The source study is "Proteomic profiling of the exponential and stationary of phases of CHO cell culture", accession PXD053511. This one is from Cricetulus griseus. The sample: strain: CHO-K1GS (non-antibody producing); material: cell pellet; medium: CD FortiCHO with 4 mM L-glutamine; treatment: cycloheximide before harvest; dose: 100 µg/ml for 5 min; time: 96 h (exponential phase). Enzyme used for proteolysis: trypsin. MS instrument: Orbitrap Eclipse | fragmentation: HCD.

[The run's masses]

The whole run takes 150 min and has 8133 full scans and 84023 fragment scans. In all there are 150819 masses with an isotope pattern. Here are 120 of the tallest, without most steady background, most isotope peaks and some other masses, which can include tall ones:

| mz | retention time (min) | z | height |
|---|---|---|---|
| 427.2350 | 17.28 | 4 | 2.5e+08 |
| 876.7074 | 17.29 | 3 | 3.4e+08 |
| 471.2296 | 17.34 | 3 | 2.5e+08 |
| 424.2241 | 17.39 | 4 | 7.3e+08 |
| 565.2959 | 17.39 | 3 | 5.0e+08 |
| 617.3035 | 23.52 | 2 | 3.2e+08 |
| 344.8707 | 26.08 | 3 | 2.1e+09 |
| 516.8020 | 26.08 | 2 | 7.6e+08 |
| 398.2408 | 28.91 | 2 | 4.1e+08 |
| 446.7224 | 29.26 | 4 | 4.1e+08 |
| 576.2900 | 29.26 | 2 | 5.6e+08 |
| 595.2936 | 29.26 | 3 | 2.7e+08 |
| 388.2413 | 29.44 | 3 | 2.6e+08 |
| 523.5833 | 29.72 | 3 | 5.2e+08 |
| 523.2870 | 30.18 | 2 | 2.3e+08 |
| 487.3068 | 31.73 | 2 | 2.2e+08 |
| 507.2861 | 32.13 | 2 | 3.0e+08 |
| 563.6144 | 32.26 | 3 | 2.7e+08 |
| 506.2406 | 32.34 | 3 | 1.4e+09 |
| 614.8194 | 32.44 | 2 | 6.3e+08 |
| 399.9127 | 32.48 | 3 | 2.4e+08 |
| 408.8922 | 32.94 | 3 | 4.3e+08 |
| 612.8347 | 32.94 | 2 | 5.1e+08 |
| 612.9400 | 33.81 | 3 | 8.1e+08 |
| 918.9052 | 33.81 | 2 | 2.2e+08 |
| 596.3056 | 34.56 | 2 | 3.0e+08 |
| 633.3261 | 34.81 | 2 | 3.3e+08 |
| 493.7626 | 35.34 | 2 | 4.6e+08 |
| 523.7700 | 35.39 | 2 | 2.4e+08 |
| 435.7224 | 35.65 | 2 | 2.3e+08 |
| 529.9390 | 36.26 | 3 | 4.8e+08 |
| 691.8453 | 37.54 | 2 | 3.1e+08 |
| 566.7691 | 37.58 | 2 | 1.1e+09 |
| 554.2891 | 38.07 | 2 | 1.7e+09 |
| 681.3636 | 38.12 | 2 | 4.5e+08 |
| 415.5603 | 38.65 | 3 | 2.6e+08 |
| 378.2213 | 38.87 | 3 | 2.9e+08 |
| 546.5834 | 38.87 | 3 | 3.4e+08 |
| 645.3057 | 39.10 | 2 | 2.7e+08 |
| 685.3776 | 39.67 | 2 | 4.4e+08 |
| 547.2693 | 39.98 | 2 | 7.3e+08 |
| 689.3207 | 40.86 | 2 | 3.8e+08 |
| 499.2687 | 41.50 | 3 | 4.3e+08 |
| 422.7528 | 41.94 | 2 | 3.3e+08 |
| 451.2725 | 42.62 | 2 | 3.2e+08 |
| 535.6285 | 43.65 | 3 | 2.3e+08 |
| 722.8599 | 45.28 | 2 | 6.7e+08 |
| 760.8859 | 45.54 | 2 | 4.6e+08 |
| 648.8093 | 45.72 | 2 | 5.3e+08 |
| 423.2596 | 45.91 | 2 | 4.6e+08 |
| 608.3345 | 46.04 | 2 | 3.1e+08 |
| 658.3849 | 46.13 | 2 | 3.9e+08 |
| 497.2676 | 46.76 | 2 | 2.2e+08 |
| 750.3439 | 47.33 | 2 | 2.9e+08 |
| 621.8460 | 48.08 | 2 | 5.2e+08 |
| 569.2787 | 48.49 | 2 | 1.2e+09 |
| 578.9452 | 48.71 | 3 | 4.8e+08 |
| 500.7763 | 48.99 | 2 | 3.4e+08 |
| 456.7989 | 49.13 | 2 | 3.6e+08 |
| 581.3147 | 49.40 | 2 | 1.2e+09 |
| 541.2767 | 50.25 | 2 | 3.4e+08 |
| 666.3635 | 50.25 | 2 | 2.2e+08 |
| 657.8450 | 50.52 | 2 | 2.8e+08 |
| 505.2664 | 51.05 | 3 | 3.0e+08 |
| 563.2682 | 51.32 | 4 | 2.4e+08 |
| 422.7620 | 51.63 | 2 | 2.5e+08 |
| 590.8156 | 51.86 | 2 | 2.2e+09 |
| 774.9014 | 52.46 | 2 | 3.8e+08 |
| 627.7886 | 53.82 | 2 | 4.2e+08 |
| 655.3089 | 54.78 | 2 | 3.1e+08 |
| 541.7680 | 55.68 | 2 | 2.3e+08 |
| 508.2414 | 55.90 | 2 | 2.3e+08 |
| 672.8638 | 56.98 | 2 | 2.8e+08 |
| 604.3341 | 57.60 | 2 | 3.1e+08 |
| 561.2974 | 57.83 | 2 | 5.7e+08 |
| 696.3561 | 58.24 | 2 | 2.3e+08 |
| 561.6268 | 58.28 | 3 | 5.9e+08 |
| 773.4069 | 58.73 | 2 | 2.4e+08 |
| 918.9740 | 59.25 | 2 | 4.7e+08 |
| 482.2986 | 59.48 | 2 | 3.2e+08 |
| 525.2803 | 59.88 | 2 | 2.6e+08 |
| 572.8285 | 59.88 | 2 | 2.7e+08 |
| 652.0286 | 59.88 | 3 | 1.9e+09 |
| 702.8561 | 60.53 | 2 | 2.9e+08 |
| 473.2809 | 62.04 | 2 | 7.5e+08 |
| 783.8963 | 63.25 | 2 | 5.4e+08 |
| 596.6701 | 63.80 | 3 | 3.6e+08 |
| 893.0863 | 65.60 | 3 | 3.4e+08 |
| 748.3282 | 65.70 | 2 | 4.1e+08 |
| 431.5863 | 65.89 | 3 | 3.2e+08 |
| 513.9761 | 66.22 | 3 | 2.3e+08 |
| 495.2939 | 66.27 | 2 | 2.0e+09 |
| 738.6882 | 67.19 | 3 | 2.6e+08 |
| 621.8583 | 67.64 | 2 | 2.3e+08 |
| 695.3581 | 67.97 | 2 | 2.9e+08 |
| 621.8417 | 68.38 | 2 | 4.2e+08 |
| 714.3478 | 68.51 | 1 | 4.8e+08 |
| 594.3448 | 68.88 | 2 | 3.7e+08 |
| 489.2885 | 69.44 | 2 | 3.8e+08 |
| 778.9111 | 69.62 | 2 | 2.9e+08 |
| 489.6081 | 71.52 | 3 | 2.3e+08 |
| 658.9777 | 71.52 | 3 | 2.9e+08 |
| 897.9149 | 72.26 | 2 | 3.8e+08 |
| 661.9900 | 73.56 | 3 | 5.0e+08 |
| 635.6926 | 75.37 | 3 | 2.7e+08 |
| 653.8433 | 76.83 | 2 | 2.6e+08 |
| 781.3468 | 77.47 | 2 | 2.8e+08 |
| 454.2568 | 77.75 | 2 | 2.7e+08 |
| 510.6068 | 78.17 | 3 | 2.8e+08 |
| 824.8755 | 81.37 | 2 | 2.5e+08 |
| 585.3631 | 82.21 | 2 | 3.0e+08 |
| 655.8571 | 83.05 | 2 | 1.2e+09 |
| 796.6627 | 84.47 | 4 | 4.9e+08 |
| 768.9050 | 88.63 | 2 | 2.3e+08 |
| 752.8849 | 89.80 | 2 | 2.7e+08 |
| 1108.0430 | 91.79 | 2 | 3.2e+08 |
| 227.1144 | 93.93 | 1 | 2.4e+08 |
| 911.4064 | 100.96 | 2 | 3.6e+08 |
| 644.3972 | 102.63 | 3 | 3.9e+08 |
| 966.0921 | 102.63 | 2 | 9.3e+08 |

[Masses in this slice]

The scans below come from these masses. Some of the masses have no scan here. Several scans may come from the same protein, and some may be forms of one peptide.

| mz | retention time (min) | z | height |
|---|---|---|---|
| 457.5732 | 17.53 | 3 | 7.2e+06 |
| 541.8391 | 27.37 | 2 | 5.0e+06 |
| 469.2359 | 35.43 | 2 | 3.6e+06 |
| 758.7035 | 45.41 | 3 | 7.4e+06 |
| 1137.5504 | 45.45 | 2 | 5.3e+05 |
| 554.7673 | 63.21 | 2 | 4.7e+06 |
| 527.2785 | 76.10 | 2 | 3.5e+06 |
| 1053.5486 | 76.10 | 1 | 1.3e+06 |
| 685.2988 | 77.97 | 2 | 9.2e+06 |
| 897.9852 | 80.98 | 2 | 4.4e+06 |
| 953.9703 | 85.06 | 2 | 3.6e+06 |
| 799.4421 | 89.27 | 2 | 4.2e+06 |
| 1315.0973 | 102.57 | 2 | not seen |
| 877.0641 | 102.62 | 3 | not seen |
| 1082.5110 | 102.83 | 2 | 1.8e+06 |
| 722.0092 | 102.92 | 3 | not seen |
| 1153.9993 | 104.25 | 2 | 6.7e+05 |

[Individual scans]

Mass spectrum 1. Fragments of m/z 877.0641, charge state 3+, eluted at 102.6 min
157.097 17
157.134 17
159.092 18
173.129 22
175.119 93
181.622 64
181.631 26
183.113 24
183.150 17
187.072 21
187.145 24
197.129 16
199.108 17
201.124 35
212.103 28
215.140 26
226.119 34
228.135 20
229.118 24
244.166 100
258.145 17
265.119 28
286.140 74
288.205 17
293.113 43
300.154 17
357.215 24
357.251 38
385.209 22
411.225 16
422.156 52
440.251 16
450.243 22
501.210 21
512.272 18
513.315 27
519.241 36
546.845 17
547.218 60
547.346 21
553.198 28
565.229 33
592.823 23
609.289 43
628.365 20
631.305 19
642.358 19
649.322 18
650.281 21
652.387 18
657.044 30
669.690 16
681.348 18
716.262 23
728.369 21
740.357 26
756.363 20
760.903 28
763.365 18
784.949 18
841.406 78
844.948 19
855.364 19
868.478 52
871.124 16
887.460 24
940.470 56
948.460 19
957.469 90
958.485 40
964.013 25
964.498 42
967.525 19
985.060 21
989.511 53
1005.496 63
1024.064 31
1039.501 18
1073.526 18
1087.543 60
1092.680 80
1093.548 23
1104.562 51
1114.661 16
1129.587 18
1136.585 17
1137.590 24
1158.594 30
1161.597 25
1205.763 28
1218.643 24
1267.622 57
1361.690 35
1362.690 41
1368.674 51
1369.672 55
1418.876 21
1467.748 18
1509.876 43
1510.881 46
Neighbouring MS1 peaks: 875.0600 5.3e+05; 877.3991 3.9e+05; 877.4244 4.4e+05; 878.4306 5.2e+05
Match: YEEMYPPEIGDFAFVTNNTYTK (confident, 99%)
From: G2/mitotic-specific cyclin-B1 (CCNB1, Q08301)
Assigned peaks: 265.119 is a2, 293.113 is b2, 411.225 is y3, 422.156 is b3, 512.272 is y4, 553.198 is b4, 609.289 is y5-NH3, 716.262 is b5, 740.357 is y6, 841.406 is y7, 940.470 is y8, 948.460 is y17-H2O++, 957.469 is y17++, 1087.543 is y9

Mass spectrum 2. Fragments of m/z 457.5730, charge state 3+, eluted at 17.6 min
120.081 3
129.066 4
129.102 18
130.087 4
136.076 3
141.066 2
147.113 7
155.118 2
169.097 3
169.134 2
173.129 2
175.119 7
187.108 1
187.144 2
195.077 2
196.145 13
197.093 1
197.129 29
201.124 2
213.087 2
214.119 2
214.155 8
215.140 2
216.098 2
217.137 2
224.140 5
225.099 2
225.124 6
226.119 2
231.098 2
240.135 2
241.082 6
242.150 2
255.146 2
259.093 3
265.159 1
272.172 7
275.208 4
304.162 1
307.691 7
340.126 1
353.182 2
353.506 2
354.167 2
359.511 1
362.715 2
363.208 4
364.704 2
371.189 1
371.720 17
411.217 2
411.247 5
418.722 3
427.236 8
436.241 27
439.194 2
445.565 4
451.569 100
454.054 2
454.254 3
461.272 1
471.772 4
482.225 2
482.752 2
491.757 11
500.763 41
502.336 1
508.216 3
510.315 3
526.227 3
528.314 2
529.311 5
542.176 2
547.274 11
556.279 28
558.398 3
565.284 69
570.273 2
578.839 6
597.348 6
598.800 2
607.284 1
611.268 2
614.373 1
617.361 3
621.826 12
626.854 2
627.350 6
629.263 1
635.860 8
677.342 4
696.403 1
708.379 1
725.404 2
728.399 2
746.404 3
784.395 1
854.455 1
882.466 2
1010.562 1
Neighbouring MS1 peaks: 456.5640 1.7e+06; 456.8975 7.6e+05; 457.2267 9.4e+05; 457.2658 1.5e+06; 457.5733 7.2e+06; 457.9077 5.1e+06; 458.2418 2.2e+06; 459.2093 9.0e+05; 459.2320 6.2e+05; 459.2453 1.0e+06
Match: QLEEEQSVRPR (confident, 99%)
From: G2/mitotic-specific cyclin-B1 (CCNB1, Q08301)
Assigned peaks: 169.097 is internal SV-H2O, 175.119 is y1, 187.108 is internal SV, 214.155 is a2, 216.098 is internal QS, 224.140 is b2-H2O, 225.124 is b2-NH3, 231.098 is internal EE-CO, 241.082 is internal EE-H2O, 242.150 is b2, 255.146 is y2-NH3, 259.093 is internal EE, 272.172 is y2, 307.691 is y5++, 353.182 is b3-H2O, 354.167 is b3-NH3, 362.715 is y6-H2O++, 363.208 is y6-NH3++, 371.189 is b3, 371.720 is y6++, 411.247 is y3-NH3, 427.236 is y7-H2O++, 436.241 is y7++, 451.569 is parent-H2O+++, 482.225 is b4-H2O, 491.757 is y8-H2O++, 500.763 is y8++, 510.315 is y4-NH3, 556.279 is y9-H2O++, 565.284 is y9++, 597.348 is y5-NH3, 598.800 is b10++, 611.268 is b5-H2O, 614.373 is y5, 621.826 is y10++, 725.404 is y6-NH3, 854.455 is y7-NH3

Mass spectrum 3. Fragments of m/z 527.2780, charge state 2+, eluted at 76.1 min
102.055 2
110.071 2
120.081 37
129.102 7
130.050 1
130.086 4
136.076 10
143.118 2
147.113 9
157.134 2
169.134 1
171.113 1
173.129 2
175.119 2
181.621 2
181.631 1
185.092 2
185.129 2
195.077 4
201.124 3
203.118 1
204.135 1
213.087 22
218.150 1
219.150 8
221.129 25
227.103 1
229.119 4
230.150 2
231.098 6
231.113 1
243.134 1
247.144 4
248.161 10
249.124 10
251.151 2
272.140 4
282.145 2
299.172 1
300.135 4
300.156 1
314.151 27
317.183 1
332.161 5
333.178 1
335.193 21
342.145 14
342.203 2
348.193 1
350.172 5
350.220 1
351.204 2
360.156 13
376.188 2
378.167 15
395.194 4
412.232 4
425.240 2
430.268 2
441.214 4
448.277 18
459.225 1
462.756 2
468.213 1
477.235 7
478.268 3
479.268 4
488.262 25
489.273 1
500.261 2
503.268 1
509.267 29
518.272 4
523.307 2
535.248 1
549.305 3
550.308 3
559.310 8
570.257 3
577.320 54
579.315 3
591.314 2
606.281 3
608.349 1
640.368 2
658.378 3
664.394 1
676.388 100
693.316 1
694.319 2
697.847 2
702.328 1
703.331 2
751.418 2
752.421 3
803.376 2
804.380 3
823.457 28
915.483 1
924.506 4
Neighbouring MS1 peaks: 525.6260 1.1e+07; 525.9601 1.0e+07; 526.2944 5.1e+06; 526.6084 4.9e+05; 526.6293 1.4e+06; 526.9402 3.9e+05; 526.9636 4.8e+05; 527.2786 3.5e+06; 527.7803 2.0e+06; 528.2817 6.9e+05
Match: [Acetyl]-STFVELSTK (confident, 99%)
From: Aldose reductase-related protein 2 (AKR1B8, O08782)
Assigned peaks: 102.055 is a1, 120.081 is imm. F, 129.102 is y1-H2O, 130.050 is b1, 130.086 is y1-NH3, 147.113 is y1, 173.129 is internal LS-CO, 201.124 is internal LS, 213.087 is b2-H2O, 219.150 is internal FV-CO, 221.129 is internal TF-CO, 229.119 is internal VE, 230.150 is y2-H2O, 231.098 is b2, 231.113 is internal TF-H2O, 243.134 is internal EL, 247.144 is internal FV, 248.161 is y2, 249.124 is internal TF, 317.183 is y3-H2O, 335.193 is y3, 342.203 is internal VEL, 348.193 is internal TFV, 350.172 is a3, 360.156 is b3-H2O, 376.188 is internal FVE, 378.167 is b3, 412.232 is y7++, 430.268 is y4-H2O, 448.277 is y4, 459.225 is b4-H2O, 462.756 is y8++, 477.235 is b4, 489.273 is internal FVEL, 518.272 is parent-H2O++, 559.310 is y5-H2O, 577.320 is y5, 606.281 is b5, 658.378 is y6-H2O, 676.388 is y6, 823.457 is y7, 924.506 is y8

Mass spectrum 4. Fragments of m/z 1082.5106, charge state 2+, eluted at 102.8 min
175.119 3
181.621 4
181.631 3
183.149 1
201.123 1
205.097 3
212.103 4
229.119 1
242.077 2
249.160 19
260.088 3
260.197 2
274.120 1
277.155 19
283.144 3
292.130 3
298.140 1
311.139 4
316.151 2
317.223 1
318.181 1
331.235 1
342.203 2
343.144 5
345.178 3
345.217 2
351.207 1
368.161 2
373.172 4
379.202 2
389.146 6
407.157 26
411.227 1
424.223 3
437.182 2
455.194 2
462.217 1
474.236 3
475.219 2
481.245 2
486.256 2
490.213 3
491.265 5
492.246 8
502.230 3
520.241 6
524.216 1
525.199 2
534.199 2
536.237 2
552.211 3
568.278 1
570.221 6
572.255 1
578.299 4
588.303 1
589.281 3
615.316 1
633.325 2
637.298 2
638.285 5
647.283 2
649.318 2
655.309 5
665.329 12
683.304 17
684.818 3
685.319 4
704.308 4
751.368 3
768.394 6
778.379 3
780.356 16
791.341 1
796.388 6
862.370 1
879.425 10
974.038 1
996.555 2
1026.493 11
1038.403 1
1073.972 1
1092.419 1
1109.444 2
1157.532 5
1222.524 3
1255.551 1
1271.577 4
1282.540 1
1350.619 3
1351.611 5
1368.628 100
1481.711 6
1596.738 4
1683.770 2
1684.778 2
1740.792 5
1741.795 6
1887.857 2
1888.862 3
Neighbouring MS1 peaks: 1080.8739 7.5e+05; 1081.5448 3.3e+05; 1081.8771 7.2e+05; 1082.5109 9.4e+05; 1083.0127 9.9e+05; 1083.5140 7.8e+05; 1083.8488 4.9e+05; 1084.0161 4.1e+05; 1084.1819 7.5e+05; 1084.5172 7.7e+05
Match: IYFGSDIPNMFVDSSC[Carbamidomethyl]ALK (confident, 99%)
From: Erlin (Erlin1, A0A8C2MHP9)
Assigned peaks: 201.123 is internal DI-CO, 205.097 is internal FG, 212.103 is internal PN, 229.119 is internal DI, 242.077 is internal GSD-H2O, 249.160 is a2, 260.088 is internal GSD, 260.197 is y2, 274.120 is internal FGS-H2O, 277.155 is b2, 283.144 is internal YF-CO, 292.130 is internal FGS, 298.140 is internal SDI-H2O, 311.139 is internal YF, 316.151 is internal SDI, 331.235 is y3, 343.144 is internal PNM, 368.161 is internal YFG, 373.172 is internal GSDI, 407.157 is internal FGSD, 424.223 is b3, 455.194 is internal YFGS, 474.236 is y4-NH3, 481.245 is b4, 490.213 is internal PNMF, 491.265 is y4, 568.278 is b5, 578.299 is y5, 589.281 is internal PNMFV, 655.309 is a6, 665.329 is y6, 683.304 is b6, 684.818 is y12++, 685.319 is y12++ isotope, 704.308 is internal PNMFVD, 768.394 is a7, 778.379 is b7-H2O, 780.356 is y7, 796.388 is b7, 879.425 is y8, 1026.493 is y9, 1157.532 is y10, 1271.577 is y11, 1350.619 is y12-H2O, 1351.611 is y12-NH3, 1368.628 is y12, 1481.711 is y13, 1596.738 is y14, 1683.770 is y15, 1684.778 is y15 isotope, 1740.792 is y16, 1741.795 is y16 isotope, 1887.857 is y17, 1888.862 is y17 isotope

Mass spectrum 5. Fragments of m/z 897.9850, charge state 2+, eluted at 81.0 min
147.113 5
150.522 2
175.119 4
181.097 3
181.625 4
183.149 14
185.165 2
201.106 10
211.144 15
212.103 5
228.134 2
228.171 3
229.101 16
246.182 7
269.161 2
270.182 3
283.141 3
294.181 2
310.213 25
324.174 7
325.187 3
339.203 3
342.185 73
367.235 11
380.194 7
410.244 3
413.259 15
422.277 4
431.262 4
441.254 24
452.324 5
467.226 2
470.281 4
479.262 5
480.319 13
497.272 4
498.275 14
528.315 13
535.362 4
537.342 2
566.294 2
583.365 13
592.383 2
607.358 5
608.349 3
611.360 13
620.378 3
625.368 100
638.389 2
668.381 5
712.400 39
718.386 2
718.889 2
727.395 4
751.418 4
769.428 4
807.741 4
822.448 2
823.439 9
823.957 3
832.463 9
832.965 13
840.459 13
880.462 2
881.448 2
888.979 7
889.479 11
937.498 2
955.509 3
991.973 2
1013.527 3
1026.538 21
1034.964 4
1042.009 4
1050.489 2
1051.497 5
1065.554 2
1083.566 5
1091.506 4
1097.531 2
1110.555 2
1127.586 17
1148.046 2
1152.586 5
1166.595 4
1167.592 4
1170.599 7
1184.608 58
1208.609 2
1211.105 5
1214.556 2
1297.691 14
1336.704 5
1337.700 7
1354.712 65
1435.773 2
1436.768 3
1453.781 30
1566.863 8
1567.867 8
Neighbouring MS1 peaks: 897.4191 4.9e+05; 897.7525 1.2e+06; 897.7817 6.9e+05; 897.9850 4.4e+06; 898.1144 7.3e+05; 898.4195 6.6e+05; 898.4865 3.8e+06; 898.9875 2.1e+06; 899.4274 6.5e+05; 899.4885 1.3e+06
Match: MPIVGLGTWQSPPGQVK (confident, 99%)
From: Aldose reductase-related protein 2 (AKR1B8, O08782)
Assigned peaks: 147.113 is y1, 183.149 is internal PI-CO, 201.106 is a2, 211.144 is internal PI, 228.134 is internal QV, 228.171 is y2-H2O, 229.101 is b2, 246.182 is y2, 270.182 is internal IVG, 283.141 is internal PGQ, 310.213 is internal PIV, 324.174 is b3-H2O, 342.185 is b3, 367.235 is internal PIVG, 380.194 is internal PPGQ, 413.259 is a4, 431.262 is y4, 441.254 is b4, 470.281 is a5, 479.262 is internal PPGQV, 480.319 is internal PIVGL, 498.275 is b5, 528.315 is y5, 537.342 is internal PIVGLG, 583.365 is a6, 611.360 is b6, 625.368 is y6, 668.381 is b7, 712.400 is y7, 718.386 is y14-H2O++, 718.889 is y14-H2O++ isotope, 727.395 is y14++, 751.418 is b8-H2O, 769.428 is b8, 822.448 is y8-H2O, 823.439 is y8-NH3, 823.957 is y16-NH3++, 832.463 is y16++, 832.965 is y16++ isotope, 840.459 is y8, 888.979 is parent-H2O++, 889.479 is parent-H2O++ isotope, 937.498 is b9-H2O, 955.509 is b9, 1026.538 is y9, 1065.554 is b10-H2O, 1083.566 is b10, 1110.555 is y10-NH3, 1127.586 is y10, 1152.586 is b11-H2O, 1166.595 is y11-H2O, 1167.592 is y11-H2O isotope, 1170.599 is b11, 1184.608 is y11, 1297.691 is y12, 1336.704 is y13-H2O, 1337.700 is y13-H2O isotope, 1354.712 is y13, 1435.773 is y14-H2O, 1436.768 is y14-NH3, 1453.781 is y14, 1566.863 is y15, 1567.867 is y15 isotope

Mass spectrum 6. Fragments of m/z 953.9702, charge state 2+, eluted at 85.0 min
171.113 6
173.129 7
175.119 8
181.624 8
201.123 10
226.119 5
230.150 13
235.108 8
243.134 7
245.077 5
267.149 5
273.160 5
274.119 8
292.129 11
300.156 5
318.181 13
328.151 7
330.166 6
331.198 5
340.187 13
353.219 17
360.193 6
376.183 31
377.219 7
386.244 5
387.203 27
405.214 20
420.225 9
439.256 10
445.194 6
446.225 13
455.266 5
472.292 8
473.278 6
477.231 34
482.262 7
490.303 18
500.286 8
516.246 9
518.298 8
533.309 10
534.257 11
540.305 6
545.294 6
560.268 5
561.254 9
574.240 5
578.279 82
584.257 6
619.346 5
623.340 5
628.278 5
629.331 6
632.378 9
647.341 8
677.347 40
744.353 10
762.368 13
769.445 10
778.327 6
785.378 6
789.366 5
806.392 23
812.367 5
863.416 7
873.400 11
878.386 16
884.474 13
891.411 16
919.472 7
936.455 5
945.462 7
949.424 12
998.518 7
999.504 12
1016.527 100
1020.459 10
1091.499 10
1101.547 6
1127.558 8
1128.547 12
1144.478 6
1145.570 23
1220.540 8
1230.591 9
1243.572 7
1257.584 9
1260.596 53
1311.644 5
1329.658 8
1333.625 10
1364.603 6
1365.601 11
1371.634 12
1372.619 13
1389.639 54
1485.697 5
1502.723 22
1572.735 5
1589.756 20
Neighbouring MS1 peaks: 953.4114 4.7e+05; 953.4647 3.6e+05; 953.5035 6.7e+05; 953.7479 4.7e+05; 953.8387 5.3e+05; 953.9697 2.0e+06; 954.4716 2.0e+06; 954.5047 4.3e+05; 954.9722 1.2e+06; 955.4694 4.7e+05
Match: LGFSLEDEPLEVTTKDN (confident, 99%)
From: Erlin (Erlin2, G3H1G8)
Assigned peaks: 171.113 is b2, 173.129 is internal SL-CO, 201.123 is internal SL, 230.150 is internal TK, 235.108 is internal FS, 243.134 is internal LE, 245.077 is internal ED, 274.119 is internal GFS-H2O, 292.129 is internal GFS, 318.181 is b3, 330.166 is internal SLE, 331.198 is internal TTK, 340.187 is internal EPL, 376.183 is y3, 377.219 is a4, 387.203 is b4-H2O, 405.214 is b4, 439.256 is internal PLEV, 445.194 is internal SLED, 446.225 is internal TTKD, 477.231 is y4, 490.303 is a5, 500.286 is b5-H2O, 518.298 is b5, 540.305 is internal PLEVT, 560.268 is y5-H2O, 561.254 is y5-NH3, 578.279 is y5, 619.346 is a6, 629.331 is b6-H2O, 647.341 is b6, 677.347 is y6, 744.353 is b7-H2O, 762.368 is b7, 789.366 is y7-NH3, 806.392 is y7, 863.416 is a8, 873.400 is b8-H2O, 891.411 is b8, 919.472 is y8, 945.462 is parent-NH3++, 998.518 is y9-H2O, 999.504 is y9-NH3, 1016.527 is y9, 1101.547 is b10, 1127.558 is y10-H2O, 1128.547 is y10-NH3, 1145.570 is y10, 1230.591 is b11, 1243.572 is y11-NH3, 1260.596 is y11, 1311.644 is b12-H2O, 1329.658 is b12, 1371.634 is y12-H2O, 1372.619 is y12-NH3, 1389.639 is y12, 1485.697 is y13-NH3, 1502.723 is y13, 1572.735 is y14-NH3, 1589.756 is y14

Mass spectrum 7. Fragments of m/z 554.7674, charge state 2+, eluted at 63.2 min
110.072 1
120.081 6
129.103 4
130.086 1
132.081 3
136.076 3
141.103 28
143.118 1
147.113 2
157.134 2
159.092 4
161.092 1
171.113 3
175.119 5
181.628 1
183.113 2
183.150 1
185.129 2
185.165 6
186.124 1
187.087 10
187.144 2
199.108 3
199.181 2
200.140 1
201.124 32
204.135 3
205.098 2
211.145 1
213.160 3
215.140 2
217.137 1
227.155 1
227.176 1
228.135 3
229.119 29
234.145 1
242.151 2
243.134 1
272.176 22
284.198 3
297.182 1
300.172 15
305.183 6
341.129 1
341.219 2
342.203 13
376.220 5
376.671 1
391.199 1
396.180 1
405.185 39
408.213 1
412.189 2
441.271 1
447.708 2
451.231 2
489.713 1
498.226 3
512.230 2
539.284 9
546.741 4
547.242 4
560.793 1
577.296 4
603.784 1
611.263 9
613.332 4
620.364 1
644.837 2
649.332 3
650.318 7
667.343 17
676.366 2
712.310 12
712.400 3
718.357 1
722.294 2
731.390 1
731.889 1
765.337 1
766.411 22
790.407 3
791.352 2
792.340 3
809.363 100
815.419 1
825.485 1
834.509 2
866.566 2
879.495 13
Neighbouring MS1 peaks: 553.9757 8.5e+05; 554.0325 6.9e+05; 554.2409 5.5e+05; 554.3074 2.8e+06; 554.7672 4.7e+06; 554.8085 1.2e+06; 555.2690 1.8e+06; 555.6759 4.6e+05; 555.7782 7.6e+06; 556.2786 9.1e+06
Match: LWPTC[Carbamidomethyl]FER (confident, 99%)
From: Aldose reductase-related protein 2 (AKR1B8, O08782)
Assigned peaks: 120.081 is imm. F, 159.092 is imm. W, 175.119 is y1, 199.108 is internal PT, 272.176 is a2, 300.172 is b2, 396.180 is y6-H2O++, 405.185 is y6++, 451.231 is y3, 489.713 is y7-NH3++, 498.226 is y7++, 611.263 is y4, 712.310 is y5, 791.352 is y6-H2O, 792.340 is y6-NH3, 809.363 is y6
Likely interfering peptide: GILLVGPPGTGK, charge 2, m/z 554.84; its peaks: 147.113 is y1, 171.113 is b2, 204.135 is y2, 284.198 is b3, 305.183 is y3, 613.332 is y7, 712.400 is y8, 825.485 is y9

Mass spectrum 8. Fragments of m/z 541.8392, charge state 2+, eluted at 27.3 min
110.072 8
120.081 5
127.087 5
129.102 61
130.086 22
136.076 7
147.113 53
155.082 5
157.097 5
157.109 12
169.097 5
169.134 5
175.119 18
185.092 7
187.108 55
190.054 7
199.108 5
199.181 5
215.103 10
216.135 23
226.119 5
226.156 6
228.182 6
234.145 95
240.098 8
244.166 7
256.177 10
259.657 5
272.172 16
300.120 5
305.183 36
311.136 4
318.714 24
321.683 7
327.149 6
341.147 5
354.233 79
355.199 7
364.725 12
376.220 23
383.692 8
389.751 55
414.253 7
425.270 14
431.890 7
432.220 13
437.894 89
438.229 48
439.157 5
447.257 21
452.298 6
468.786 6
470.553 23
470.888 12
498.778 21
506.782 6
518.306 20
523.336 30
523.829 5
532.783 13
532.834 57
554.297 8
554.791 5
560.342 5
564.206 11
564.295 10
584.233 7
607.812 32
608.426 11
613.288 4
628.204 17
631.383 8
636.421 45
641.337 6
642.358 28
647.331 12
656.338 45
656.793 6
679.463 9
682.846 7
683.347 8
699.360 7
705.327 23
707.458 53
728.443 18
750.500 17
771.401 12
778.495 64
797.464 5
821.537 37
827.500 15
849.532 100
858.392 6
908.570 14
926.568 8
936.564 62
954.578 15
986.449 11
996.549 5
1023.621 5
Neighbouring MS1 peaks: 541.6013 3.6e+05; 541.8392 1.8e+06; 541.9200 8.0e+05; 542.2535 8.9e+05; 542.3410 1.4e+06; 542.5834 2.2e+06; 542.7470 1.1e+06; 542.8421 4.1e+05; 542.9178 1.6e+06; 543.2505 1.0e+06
Match: RVPVAIAAASK (confident, 99%)
From: G2/mitotic-specific cyclin-B1 (CCNB1, Q08301)
Assigned peaks: 129.102 is y1-H2O, 130.086 is y1-NH3, 147.113 is y1, 216.135 is y2-H2O, 228.182 is a2, 234.145 is y2, 256.177 is b2, 305.183 is y3, 318.714 is b6++, 354.233 is b7++, 376.220 is y4, 389.751 is b8++, 414.253 is y9++, 425.270 is b9++, 447.257 is y5, 452.298 is b4, 468.786 is b10++, 523.336 is b5, 532.834 is parent-H2O++, 560.342 is y6, 608.426 is a6, 631.383 is y7, 636.421 is b6, 679.463 is a7, 707.458 is b7, 750.500 is a8, 778.495 is b8, 821.537 is a9, 827.500 is y9, 849.532 is b9, 908.570 is a10, 926.568 is y10, 936.564 is b10

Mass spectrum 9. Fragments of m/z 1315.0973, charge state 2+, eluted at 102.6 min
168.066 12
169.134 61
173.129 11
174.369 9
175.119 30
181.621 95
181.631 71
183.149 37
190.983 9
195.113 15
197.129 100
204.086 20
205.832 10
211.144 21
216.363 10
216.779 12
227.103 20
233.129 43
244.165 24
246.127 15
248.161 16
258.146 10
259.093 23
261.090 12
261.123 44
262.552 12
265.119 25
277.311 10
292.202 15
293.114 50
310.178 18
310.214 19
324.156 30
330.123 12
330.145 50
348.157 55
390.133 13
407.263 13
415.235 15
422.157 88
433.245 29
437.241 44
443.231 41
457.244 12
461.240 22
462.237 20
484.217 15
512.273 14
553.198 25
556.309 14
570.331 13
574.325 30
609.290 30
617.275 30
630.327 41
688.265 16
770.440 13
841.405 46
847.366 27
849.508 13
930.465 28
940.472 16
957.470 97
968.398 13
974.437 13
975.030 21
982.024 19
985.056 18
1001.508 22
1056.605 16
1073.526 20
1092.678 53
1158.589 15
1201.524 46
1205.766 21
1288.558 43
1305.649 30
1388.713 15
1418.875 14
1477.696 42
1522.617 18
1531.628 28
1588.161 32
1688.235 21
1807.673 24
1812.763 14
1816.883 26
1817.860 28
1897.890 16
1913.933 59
The same neutral mass as scan 1, in a different charge state and at about the same time. Recurring here: scan 1's b2, b3, b4, y4, y7, y8 and y17++.
Match: YEEMYPPEIGDFAFVTNNTYTK (confident, 99%)
From: G2/mitotic-specific cyclin-B1 (CCNB1, Q08301)
Assigned peaks: 248.161 is y2, 265.119 is a2, 293.114 is b2, 324.156 is internal PPE, 390.133 is internal EEM, 422.157 is b3, 437.241 is internal PPEI, 462.237 is internal FVTN, 512.273 is y4, 553.198 is b4, 609.290 is y5-NH3, 841.405 is y7, 940.472 is y8, 957.470 is y17++, 1158.589 is y10, 1305.649 is y11, 1477.696 is y13, 1816.883 is y16, 1913.933 is y17
Likely interfering peptide: VPLPYSILSDSSEVC[Carbamidomethyl]LFTKDDC[Carbamidomethyl]ESPEQTEC[Carbamidomethyl]FYK, charge 3, m/z 1315.26; its peaks: 197.129 is b2, 310.178 is y2, 310.214 is b3, 407.263 is b4, 457.244 is y3, 570.331 is b5, 617.275 is y4, 847.366 is y6, 1201.524 is y9, 1288.558 is y10, 1807.673 is y14

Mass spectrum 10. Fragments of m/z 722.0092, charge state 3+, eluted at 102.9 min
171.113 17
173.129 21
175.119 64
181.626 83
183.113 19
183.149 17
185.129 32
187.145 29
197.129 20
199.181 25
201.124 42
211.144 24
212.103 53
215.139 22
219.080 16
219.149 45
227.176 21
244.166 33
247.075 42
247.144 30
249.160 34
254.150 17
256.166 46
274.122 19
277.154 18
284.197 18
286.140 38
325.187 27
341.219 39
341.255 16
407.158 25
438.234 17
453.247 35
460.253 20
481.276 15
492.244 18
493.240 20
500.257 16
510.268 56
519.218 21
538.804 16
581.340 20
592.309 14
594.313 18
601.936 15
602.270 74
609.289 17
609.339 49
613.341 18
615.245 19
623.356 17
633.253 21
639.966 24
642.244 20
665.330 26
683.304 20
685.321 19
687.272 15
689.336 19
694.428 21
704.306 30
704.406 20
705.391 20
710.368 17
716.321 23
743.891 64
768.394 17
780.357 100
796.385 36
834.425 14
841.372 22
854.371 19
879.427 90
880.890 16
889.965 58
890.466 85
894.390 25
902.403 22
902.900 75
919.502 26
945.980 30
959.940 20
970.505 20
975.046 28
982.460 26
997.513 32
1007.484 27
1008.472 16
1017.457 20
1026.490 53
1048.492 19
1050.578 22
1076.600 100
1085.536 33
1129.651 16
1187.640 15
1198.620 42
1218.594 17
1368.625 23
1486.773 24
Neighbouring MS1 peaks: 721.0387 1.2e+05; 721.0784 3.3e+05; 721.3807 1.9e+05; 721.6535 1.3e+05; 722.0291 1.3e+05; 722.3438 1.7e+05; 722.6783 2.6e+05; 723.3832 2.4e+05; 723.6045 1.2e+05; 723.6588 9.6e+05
Same neutral mass as scan 4, in a different charge state and at about the same time. The peaks in common include that scan's b2, b6, b7, y6, y7, y8, y9 and y12.
Match: IYFGSDIPNMFVDSSC[Carbamidomethyl]ALK (fairly confident, 90%)
From: Erlin (Erlin1, A0A8C2MHP9)
Assigned peaks: 249.160 is a2, 277.154 is b2, 665.330 is y6, 683.304 is b6, 768.394 is a7, 780.357 is y7, 796.385 is b7, 879.427 is y8, 1007.484 is b9, 1008.472 is y9-H2O, 1017.457 is y18-NH3++, 1026.490 is y9, 1368.625 is y12

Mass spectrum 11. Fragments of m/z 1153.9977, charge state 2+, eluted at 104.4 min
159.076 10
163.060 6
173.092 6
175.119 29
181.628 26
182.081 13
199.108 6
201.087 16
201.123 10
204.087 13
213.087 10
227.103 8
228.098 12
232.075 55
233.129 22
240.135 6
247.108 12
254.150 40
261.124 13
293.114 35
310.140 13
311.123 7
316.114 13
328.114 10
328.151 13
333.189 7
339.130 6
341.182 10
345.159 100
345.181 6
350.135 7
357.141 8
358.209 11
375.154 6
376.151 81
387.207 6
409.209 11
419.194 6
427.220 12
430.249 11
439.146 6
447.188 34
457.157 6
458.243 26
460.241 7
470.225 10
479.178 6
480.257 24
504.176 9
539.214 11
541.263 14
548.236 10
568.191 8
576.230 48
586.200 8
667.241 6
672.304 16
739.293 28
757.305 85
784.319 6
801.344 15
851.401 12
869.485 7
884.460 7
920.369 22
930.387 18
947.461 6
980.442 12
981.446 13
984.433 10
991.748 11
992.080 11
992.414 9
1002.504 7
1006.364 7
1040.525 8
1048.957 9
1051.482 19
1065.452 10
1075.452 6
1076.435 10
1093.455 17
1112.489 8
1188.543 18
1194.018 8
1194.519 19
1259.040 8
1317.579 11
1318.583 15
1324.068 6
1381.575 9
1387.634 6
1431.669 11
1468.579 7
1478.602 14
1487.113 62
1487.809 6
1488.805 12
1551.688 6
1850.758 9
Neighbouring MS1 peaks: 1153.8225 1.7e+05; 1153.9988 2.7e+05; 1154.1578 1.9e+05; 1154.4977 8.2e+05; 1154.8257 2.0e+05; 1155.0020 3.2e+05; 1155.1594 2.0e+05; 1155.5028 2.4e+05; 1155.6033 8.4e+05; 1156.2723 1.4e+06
Match: AC[Carbamidomethyl]LLPETVNMEEYPYDAEY (fairly confident, 90%)
From: Aldose reductase-related protein 2 (AKR1B8, O08782)
Assigned peaks: 182.081 is y1, 232.075 is b2, 293.114 is y2-H2O, 310.140 is internal PET-H2O, 311.123 is y2, 316.114 is internal DAE, 328.151 is internal PET, 345.159 is b3, 350.135 is internal YDA, 376.151 is internal PYD, 387.207 is internal C[Carbamidomethyl]LL, 427.220 is internal PETV, 430.249 is a4, 447.188 is internal PYDA, 458.243 is b4, 479.178 is y4-H2O, 504.176 is internal NMEE, 539.214 is internal YPYD, 541.263 is internal PETVN, 576.230 is internal PYDAE, 672.304 is internal PETVNM, 739.293 is y6-H2O, 757.305 is y6, 884.460 is b8, 920.369 is y7, 1387.634 is b12
Likely interfering peptide: LSGTEPDDEEYQEFEEMLEHAEGAQDFASR, charge 3, m/z 1153.82; its peaks: 175.119 is y1, 201.123 is b2, 333.189 is y3, 480.257 is y4, 851.401 is y8, 980.442 is y9, 1051.482 is y10, 1188.543 is y11, 1317.579 is y12

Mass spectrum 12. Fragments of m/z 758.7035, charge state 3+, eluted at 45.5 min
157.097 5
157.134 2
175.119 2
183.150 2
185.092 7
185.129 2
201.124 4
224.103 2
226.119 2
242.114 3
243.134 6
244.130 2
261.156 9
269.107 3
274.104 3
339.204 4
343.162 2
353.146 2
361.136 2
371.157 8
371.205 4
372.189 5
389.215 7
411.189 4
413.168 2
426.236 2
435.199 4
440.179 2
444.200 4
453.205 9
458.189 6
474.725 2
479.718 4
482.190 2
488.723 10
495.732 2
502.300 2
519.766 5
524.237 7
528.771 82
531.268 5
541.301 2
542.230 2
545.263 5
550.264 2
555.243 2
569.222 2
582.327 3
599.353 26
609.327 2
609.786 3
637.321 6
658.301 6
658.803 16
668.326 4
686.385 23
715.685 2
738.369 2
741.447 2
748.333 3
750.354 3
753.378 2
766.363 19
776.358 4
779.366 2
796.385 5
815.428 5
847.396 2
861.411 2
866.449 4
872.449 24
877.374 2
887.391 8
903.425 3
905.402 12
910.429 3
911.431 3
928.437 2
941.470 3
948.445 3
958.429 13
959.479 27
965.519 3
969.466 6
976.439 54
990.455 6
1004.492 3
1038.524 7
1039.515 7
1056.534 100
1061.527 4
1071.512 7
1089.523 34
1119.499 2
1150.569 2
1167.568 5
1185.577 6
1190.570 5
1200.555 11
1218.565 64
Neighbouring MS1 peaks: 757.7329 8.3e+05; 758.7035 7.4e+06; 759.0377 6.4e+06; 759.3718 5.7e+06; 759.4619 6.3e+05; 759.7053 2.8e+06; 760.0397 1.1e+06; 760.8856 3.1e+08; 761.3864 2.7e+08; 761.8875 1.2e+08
Match: EVSHPPEEALEPSGESPIQNK (confident, 99%)
From: Erlin (Erlin1, A0A8C2MHP9)
Assigned peaks: 157.097 is internal PS-CO, 157.134 is internal AL-CO, 185.092 is internal PS, 185.129 is internal AL, 201.124 is a2, 224.103 is internal PSG-H2O, 242.114 is internal PSG, 243.134 is internal LE, 244.130 is y2-NH3, 261.156 is y2, 274.104 is internal SGE, 339.204 is internal PIQ, 361.136 is internal SGES, 371.157 is internal EPSG, 371.205 is y3-H2O, 372.189 is y3-NH3, 389.215 is y3, 426.236 is internal SPIQ, 435.199 is b4-H2O, 444.200 is b8-H2O++, 458.189 is internal PSGES, 479.718 is b9-H2O++, 488.723 is b9++, 502.300 is y4, 519.766 is y10-H2O++, 524.237 is internal PPEEA, 528.771 is y10++, 545.263 is b10++, 550.264 is b5, 555.243 is internal PSGESP, 582.327 is y5-NH3, 599.353 is y5, 609.786 is b11++, 637.321 is internal PPEEAL, 686.385 is y6, 715.685 is y20+++, 776.358 is b7, 815.428 is y7, 872.449 is y8, 887.391 is b8-H2O, 905.402 is b8, 941.470 is y9-H2O, 948.445 is a9, 958.429 is b9-H2O, 959.479 is y9, 976.439 is b9, 1038.524 is y10-H2O, 1039.515 is y10-NH3, 1056.534 is y10, 1061.527 is a10, 1071.512 is b10-H2O, 1089.523 is b10, 1167.568 is y11-H2O, 1185.577 is y11, 1190.570 is a11, 1200.555 is b11-H2O, 1218.565 is b11

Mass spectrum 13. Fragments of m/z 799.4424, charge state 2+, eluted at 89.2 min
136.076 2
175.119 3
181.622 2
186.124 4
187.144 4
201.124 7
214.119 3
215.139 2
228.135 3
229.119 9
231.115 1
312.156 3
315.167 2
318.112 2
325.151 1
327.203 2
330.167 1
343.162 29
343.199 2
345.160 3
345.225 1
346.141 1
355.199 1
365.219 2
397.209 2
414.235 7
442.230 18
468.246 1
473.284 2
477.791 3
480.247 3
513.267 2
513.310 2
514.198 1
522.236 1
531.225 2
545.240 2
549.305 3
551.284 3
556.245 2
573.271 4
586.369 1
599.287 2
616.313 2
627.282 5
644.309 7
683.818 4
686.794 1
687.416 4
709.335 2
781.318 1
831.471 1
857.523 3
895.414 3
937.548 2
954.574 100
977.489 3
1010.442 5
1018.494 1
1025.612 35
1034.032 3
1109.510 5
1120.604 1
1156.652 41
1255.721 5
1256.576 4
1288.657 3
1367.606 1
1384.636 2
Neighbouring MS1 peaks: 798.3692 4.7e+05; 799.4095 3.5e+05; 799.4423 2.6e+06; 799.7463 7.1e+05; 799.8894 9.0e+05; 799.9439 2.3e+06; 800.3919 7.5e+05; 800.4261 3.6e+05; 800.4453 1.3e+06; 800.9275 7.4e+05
Match: DLNVMAPGLTIQAVR (confident, 99%)
From: Erlin (Erlin1, A0A8C2MHP9)
Assigned peaks: 175.119 is y1, 186.124 is internal NV-CO, 201.124 is a2, 214.119 is internal NV, 228.135 is internal LN, 229.119 is b2, 231.115 is internal VM, 315.167 is a3, 325.151 is b3-H2O, 327.203 is internal LNV, 343.162 is b3, 345.160 is internal NVM, 345.225 is y3, 414.235 is a4, 442.230 is b4, 473.284 is y4, 477.791 is y9++, 513.310 is y10++, 556.245 is b5-NH3, 573.271 is b5, 586.369 is y5, 616.313 is a6, 627.282 is b6-NH3, 644.309 is b6, 687.416 is y6, 857.523 is y8, 937.548 is y9-NH3, 954.574 is y9, 1025.612 is y10, 1156.652 is y11, 1255.721 is y12
Likely interfering peptide: TIQFVDWC[Carbamidomethyl]PTGFK, charge 2, m/z 799.89; its peaks: 215.139 is b2, 343.199 is b3, 549.305 is y5, 709.335 is y6, 895.414 is y7, 1010.442 is y8, 1109.510 is y9, 1256.576 is y10, 1384.636 is y11

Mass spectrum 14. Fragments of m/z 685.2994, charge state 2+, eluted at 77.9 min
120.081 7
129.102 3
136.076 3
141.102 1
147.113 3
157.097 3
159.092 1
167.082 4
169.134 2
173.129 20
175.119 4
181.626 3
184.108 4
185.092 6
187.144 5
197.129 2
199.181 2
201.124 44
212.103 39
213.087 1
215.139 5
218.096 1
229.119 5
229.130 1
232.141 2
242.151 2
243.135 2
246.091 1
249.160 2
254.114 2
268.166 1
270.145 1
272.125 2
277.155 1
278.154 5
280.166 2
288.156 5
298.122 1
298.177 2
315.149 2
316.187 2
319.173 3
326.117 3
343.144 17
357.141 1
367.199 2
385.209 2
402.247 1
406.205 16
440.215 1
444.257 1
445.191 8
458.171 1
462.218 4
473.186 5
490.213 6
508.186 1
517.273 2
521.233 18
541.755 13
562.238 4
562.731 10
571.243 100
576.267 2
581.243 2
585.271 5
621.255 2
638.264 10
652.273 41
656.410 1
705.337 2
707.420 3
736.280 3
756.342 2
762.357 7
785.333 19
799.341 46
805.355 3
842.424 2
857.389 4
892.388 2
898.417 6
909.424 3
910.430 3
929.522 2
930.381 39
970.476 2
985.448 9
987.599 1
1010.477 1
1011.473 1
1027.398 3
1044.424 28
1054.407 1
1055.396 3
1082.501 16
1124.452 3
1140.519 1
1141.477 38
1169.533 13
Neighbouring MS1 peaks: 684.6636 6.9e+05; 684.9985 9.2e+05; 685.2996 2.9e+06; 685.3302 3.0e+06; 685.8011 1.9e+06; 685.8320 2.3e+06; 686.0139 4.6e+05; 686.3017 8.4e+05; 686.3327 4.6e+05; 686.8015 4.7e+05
Match: DIPNMFMDSSGR (confident, 99%)
From: Erlin (Erlin2, G3H1G8)
Assigned peaks: 120.081 is imm. F, 175.119 is y1, 184.108 is internal PN-CO, 201.124 is a2, 212.103 is internal PN, 218.096 is internal NM-CO, 229.119 is b2, 232.141 is y2, 246.091 is internal NM, 298.177 is a3, 319.173 is y3, 343.144 is internal PNM, 406.205 is y4, 440.215 is b4, 490.213 is internal PNMF, 521.233 is y5, 562.238 is y10-H2O++, 562.731 is y10-NH3++, 571.243 is y10++, 621.255 is internal PNMFM, 652.273 is y6, 736.280 is internal PNMFMD, 799.341 is y7, 930.381 is y8, 1027.398 is y9-NH3, 1044.424 is y9, 1124.452 is y10-NH3, 1141.477 is y10
Likely interfering peptide: SISPSIFGGMDMK, charge 2, m/z 685.33; its peaks: 147.113 is y1, 278.154 is y2, 288.156 is b3, 385.209 is b4, 581.243 is y5, 638.264 is y6, 785.333 is y7, 898.417 is y8, 985.448 is y9, 1082.501 is y10, 1169.533 is y11

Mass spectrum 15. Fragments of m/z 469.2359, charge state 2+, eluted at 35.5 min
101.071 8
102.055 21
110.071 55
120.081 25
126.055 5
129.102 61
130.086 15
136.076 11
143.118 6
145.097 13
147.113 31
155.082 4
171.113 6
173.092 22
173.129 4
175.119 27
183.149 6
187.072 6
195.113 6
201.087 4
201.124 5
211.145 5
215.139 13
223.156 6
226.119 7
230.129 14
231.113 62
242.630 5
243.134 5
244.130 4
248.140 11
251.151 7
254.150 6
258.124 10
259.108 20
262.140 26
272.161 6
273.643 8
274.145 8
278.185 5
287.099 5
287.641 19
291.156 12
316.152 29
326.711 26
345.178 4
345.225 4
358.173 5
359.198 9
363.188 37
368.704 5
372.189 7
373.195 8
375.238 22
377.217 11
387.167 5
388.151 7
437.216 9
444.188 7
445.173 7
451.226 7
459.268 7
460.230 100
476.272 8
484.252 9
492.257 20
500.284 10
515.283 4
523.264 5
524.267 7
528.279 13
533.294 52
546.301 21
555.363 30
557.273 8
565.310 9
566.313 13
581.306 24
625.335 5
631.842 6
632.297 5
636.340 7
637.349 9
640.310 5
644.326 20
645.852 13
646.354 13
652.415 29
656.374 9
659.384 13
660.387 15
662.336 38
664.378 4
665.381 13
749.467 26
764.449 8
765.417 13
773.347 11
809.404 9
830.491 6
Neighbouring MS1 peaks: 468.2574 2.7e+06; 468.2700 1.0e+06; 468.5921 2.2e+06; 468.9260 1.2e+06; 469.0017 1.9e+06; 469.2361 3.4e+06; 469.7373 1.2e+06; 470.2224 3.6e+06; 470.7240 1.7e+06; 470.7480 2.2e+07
Match: QFEGLTDK (confident, 99%)
From: Erlin (Erlin2, G3H1G8)
Assigned peaks: 101.071 is a1, 102.055 is imm. E, 120.081 is imm. F, 129.102 is y1-H2O, 130.086 is y1-NH3, 147.113 is y1, 230.129 is y4-NH3++, 244.130 is y2-H2O, 248.140 is a2, 254.150 is internal GLT-H2O, 258.124 is b2-H2O, 259.108 is b2-NH3, 262.140 is y2, 272.161 is internal GLT, 345.178 is y3-H2O, 363.188 is y3, 387.167 is b3-H2O, 388.151 is b3-NH3, 444.188 is b4-H2O, 445.173 is b4-NH3, 460.230 is parent-H2O++, 476.272 is y4, 515.283 is y5-H2O, 533.294 is y5, 557.273 is b5-H2O, 644.326 is y6-H2O, 662.336 is y6, 773.347 is b7-H2O, 809.404 is y7
Likely interfering peptide: KGGDGIKPPPIIGR, charge 3, m/z 468.95; its peaks: 175.119 is y1, 345.225 is y3, 358.173 is b4, 528.279 is b6, 555.363 is y5, 652.415 is y6, 656.374 is b7, 749.467 is y7

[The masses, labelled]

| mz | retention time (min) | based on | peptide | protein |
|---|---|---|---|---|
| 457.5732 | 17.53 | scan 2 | QLEEEQSVRPR | CCNB1 |
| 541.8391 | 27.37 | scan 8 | RVPVAIAAASK | CCNB1 |
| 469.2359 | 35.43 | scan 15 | QFEGLTDK | Erlin2 |
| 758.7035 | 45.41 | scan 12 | EVSHPPEEALEPSGESPIQNK | Erlin1 |
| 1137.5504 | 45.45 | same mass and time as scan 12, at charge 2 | EVSHPPEEALEPSGESPIQNK | Erlin1 |
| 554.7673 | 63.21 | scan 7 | LWPTC[Carbamidomethyl]FER | AKR1B8 |
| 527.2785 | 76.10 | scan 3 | [Acetyl]-STFVELSTK | AKR1B8 |
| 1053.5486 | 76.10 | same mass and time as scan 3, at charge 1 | [Acetyl]-STFVELSTK | AKR1B8 |
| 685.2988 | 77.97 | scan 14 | DIPNMFMDSSGR | Erlin2 |
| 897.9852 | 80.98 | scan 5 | MPIVGLGTWQSPPGQVK | AKR1B8 |
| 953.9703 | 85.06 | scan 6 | LGFSLEDEPLEVTTKDN | Erlin2 |
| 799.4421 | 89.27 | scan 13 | DLNVMAPGLTIQAVR | Erlin1 |
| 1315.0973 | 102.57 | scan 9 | YEEMYPPEIGDFAFVTNNTYTK | CCNB1 |
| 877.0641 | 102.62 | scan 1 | YEEMYPPEIGDFAFVTNNTYTK | CCNB1 |
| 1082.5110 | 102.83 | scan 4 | IYFGSDIPNMFVDSSC[Carbamidomethyl]ALK | Erlin1 |
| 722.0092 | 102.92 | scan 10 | IYFGSDIPNMFVDSSC[Carbamidomethyl]ALK | Erlin1 |
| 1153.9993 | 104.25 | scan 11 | AC[Carbamidomethyl]LLPETVNMEEYPYDAEY | AKR1B8 |

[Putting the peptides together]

- Scans 1, 2, 8 and 9: 3 peptides of G2/mitotic-specific cyclin-B1 (CCNB1, Q08301). These scans cover residues 26-36, 176-186 and 254-275 of its 429 residues.
- Scans 3, 5, 7 and 11: 4 peptides of Aldose reductase-related protein 2 (AKR1B8, O08782). These scans cover residues 2-10, 13-29, 79-86 and 298-316 of its 316 residues.
- Scans 4, 10, 12 and 13: 3 peptides of Erlin (Erlin1, A0A8C2MHP9). These scans cover residues 157-171, 297-315 and 324-344 of its 348 residues.
- Scans 6, 14 and 15: 3 peptides of Erlin (Erlin2, G3H1G8). These scans cover residues 300-311 and 315-339 of its 339 residues.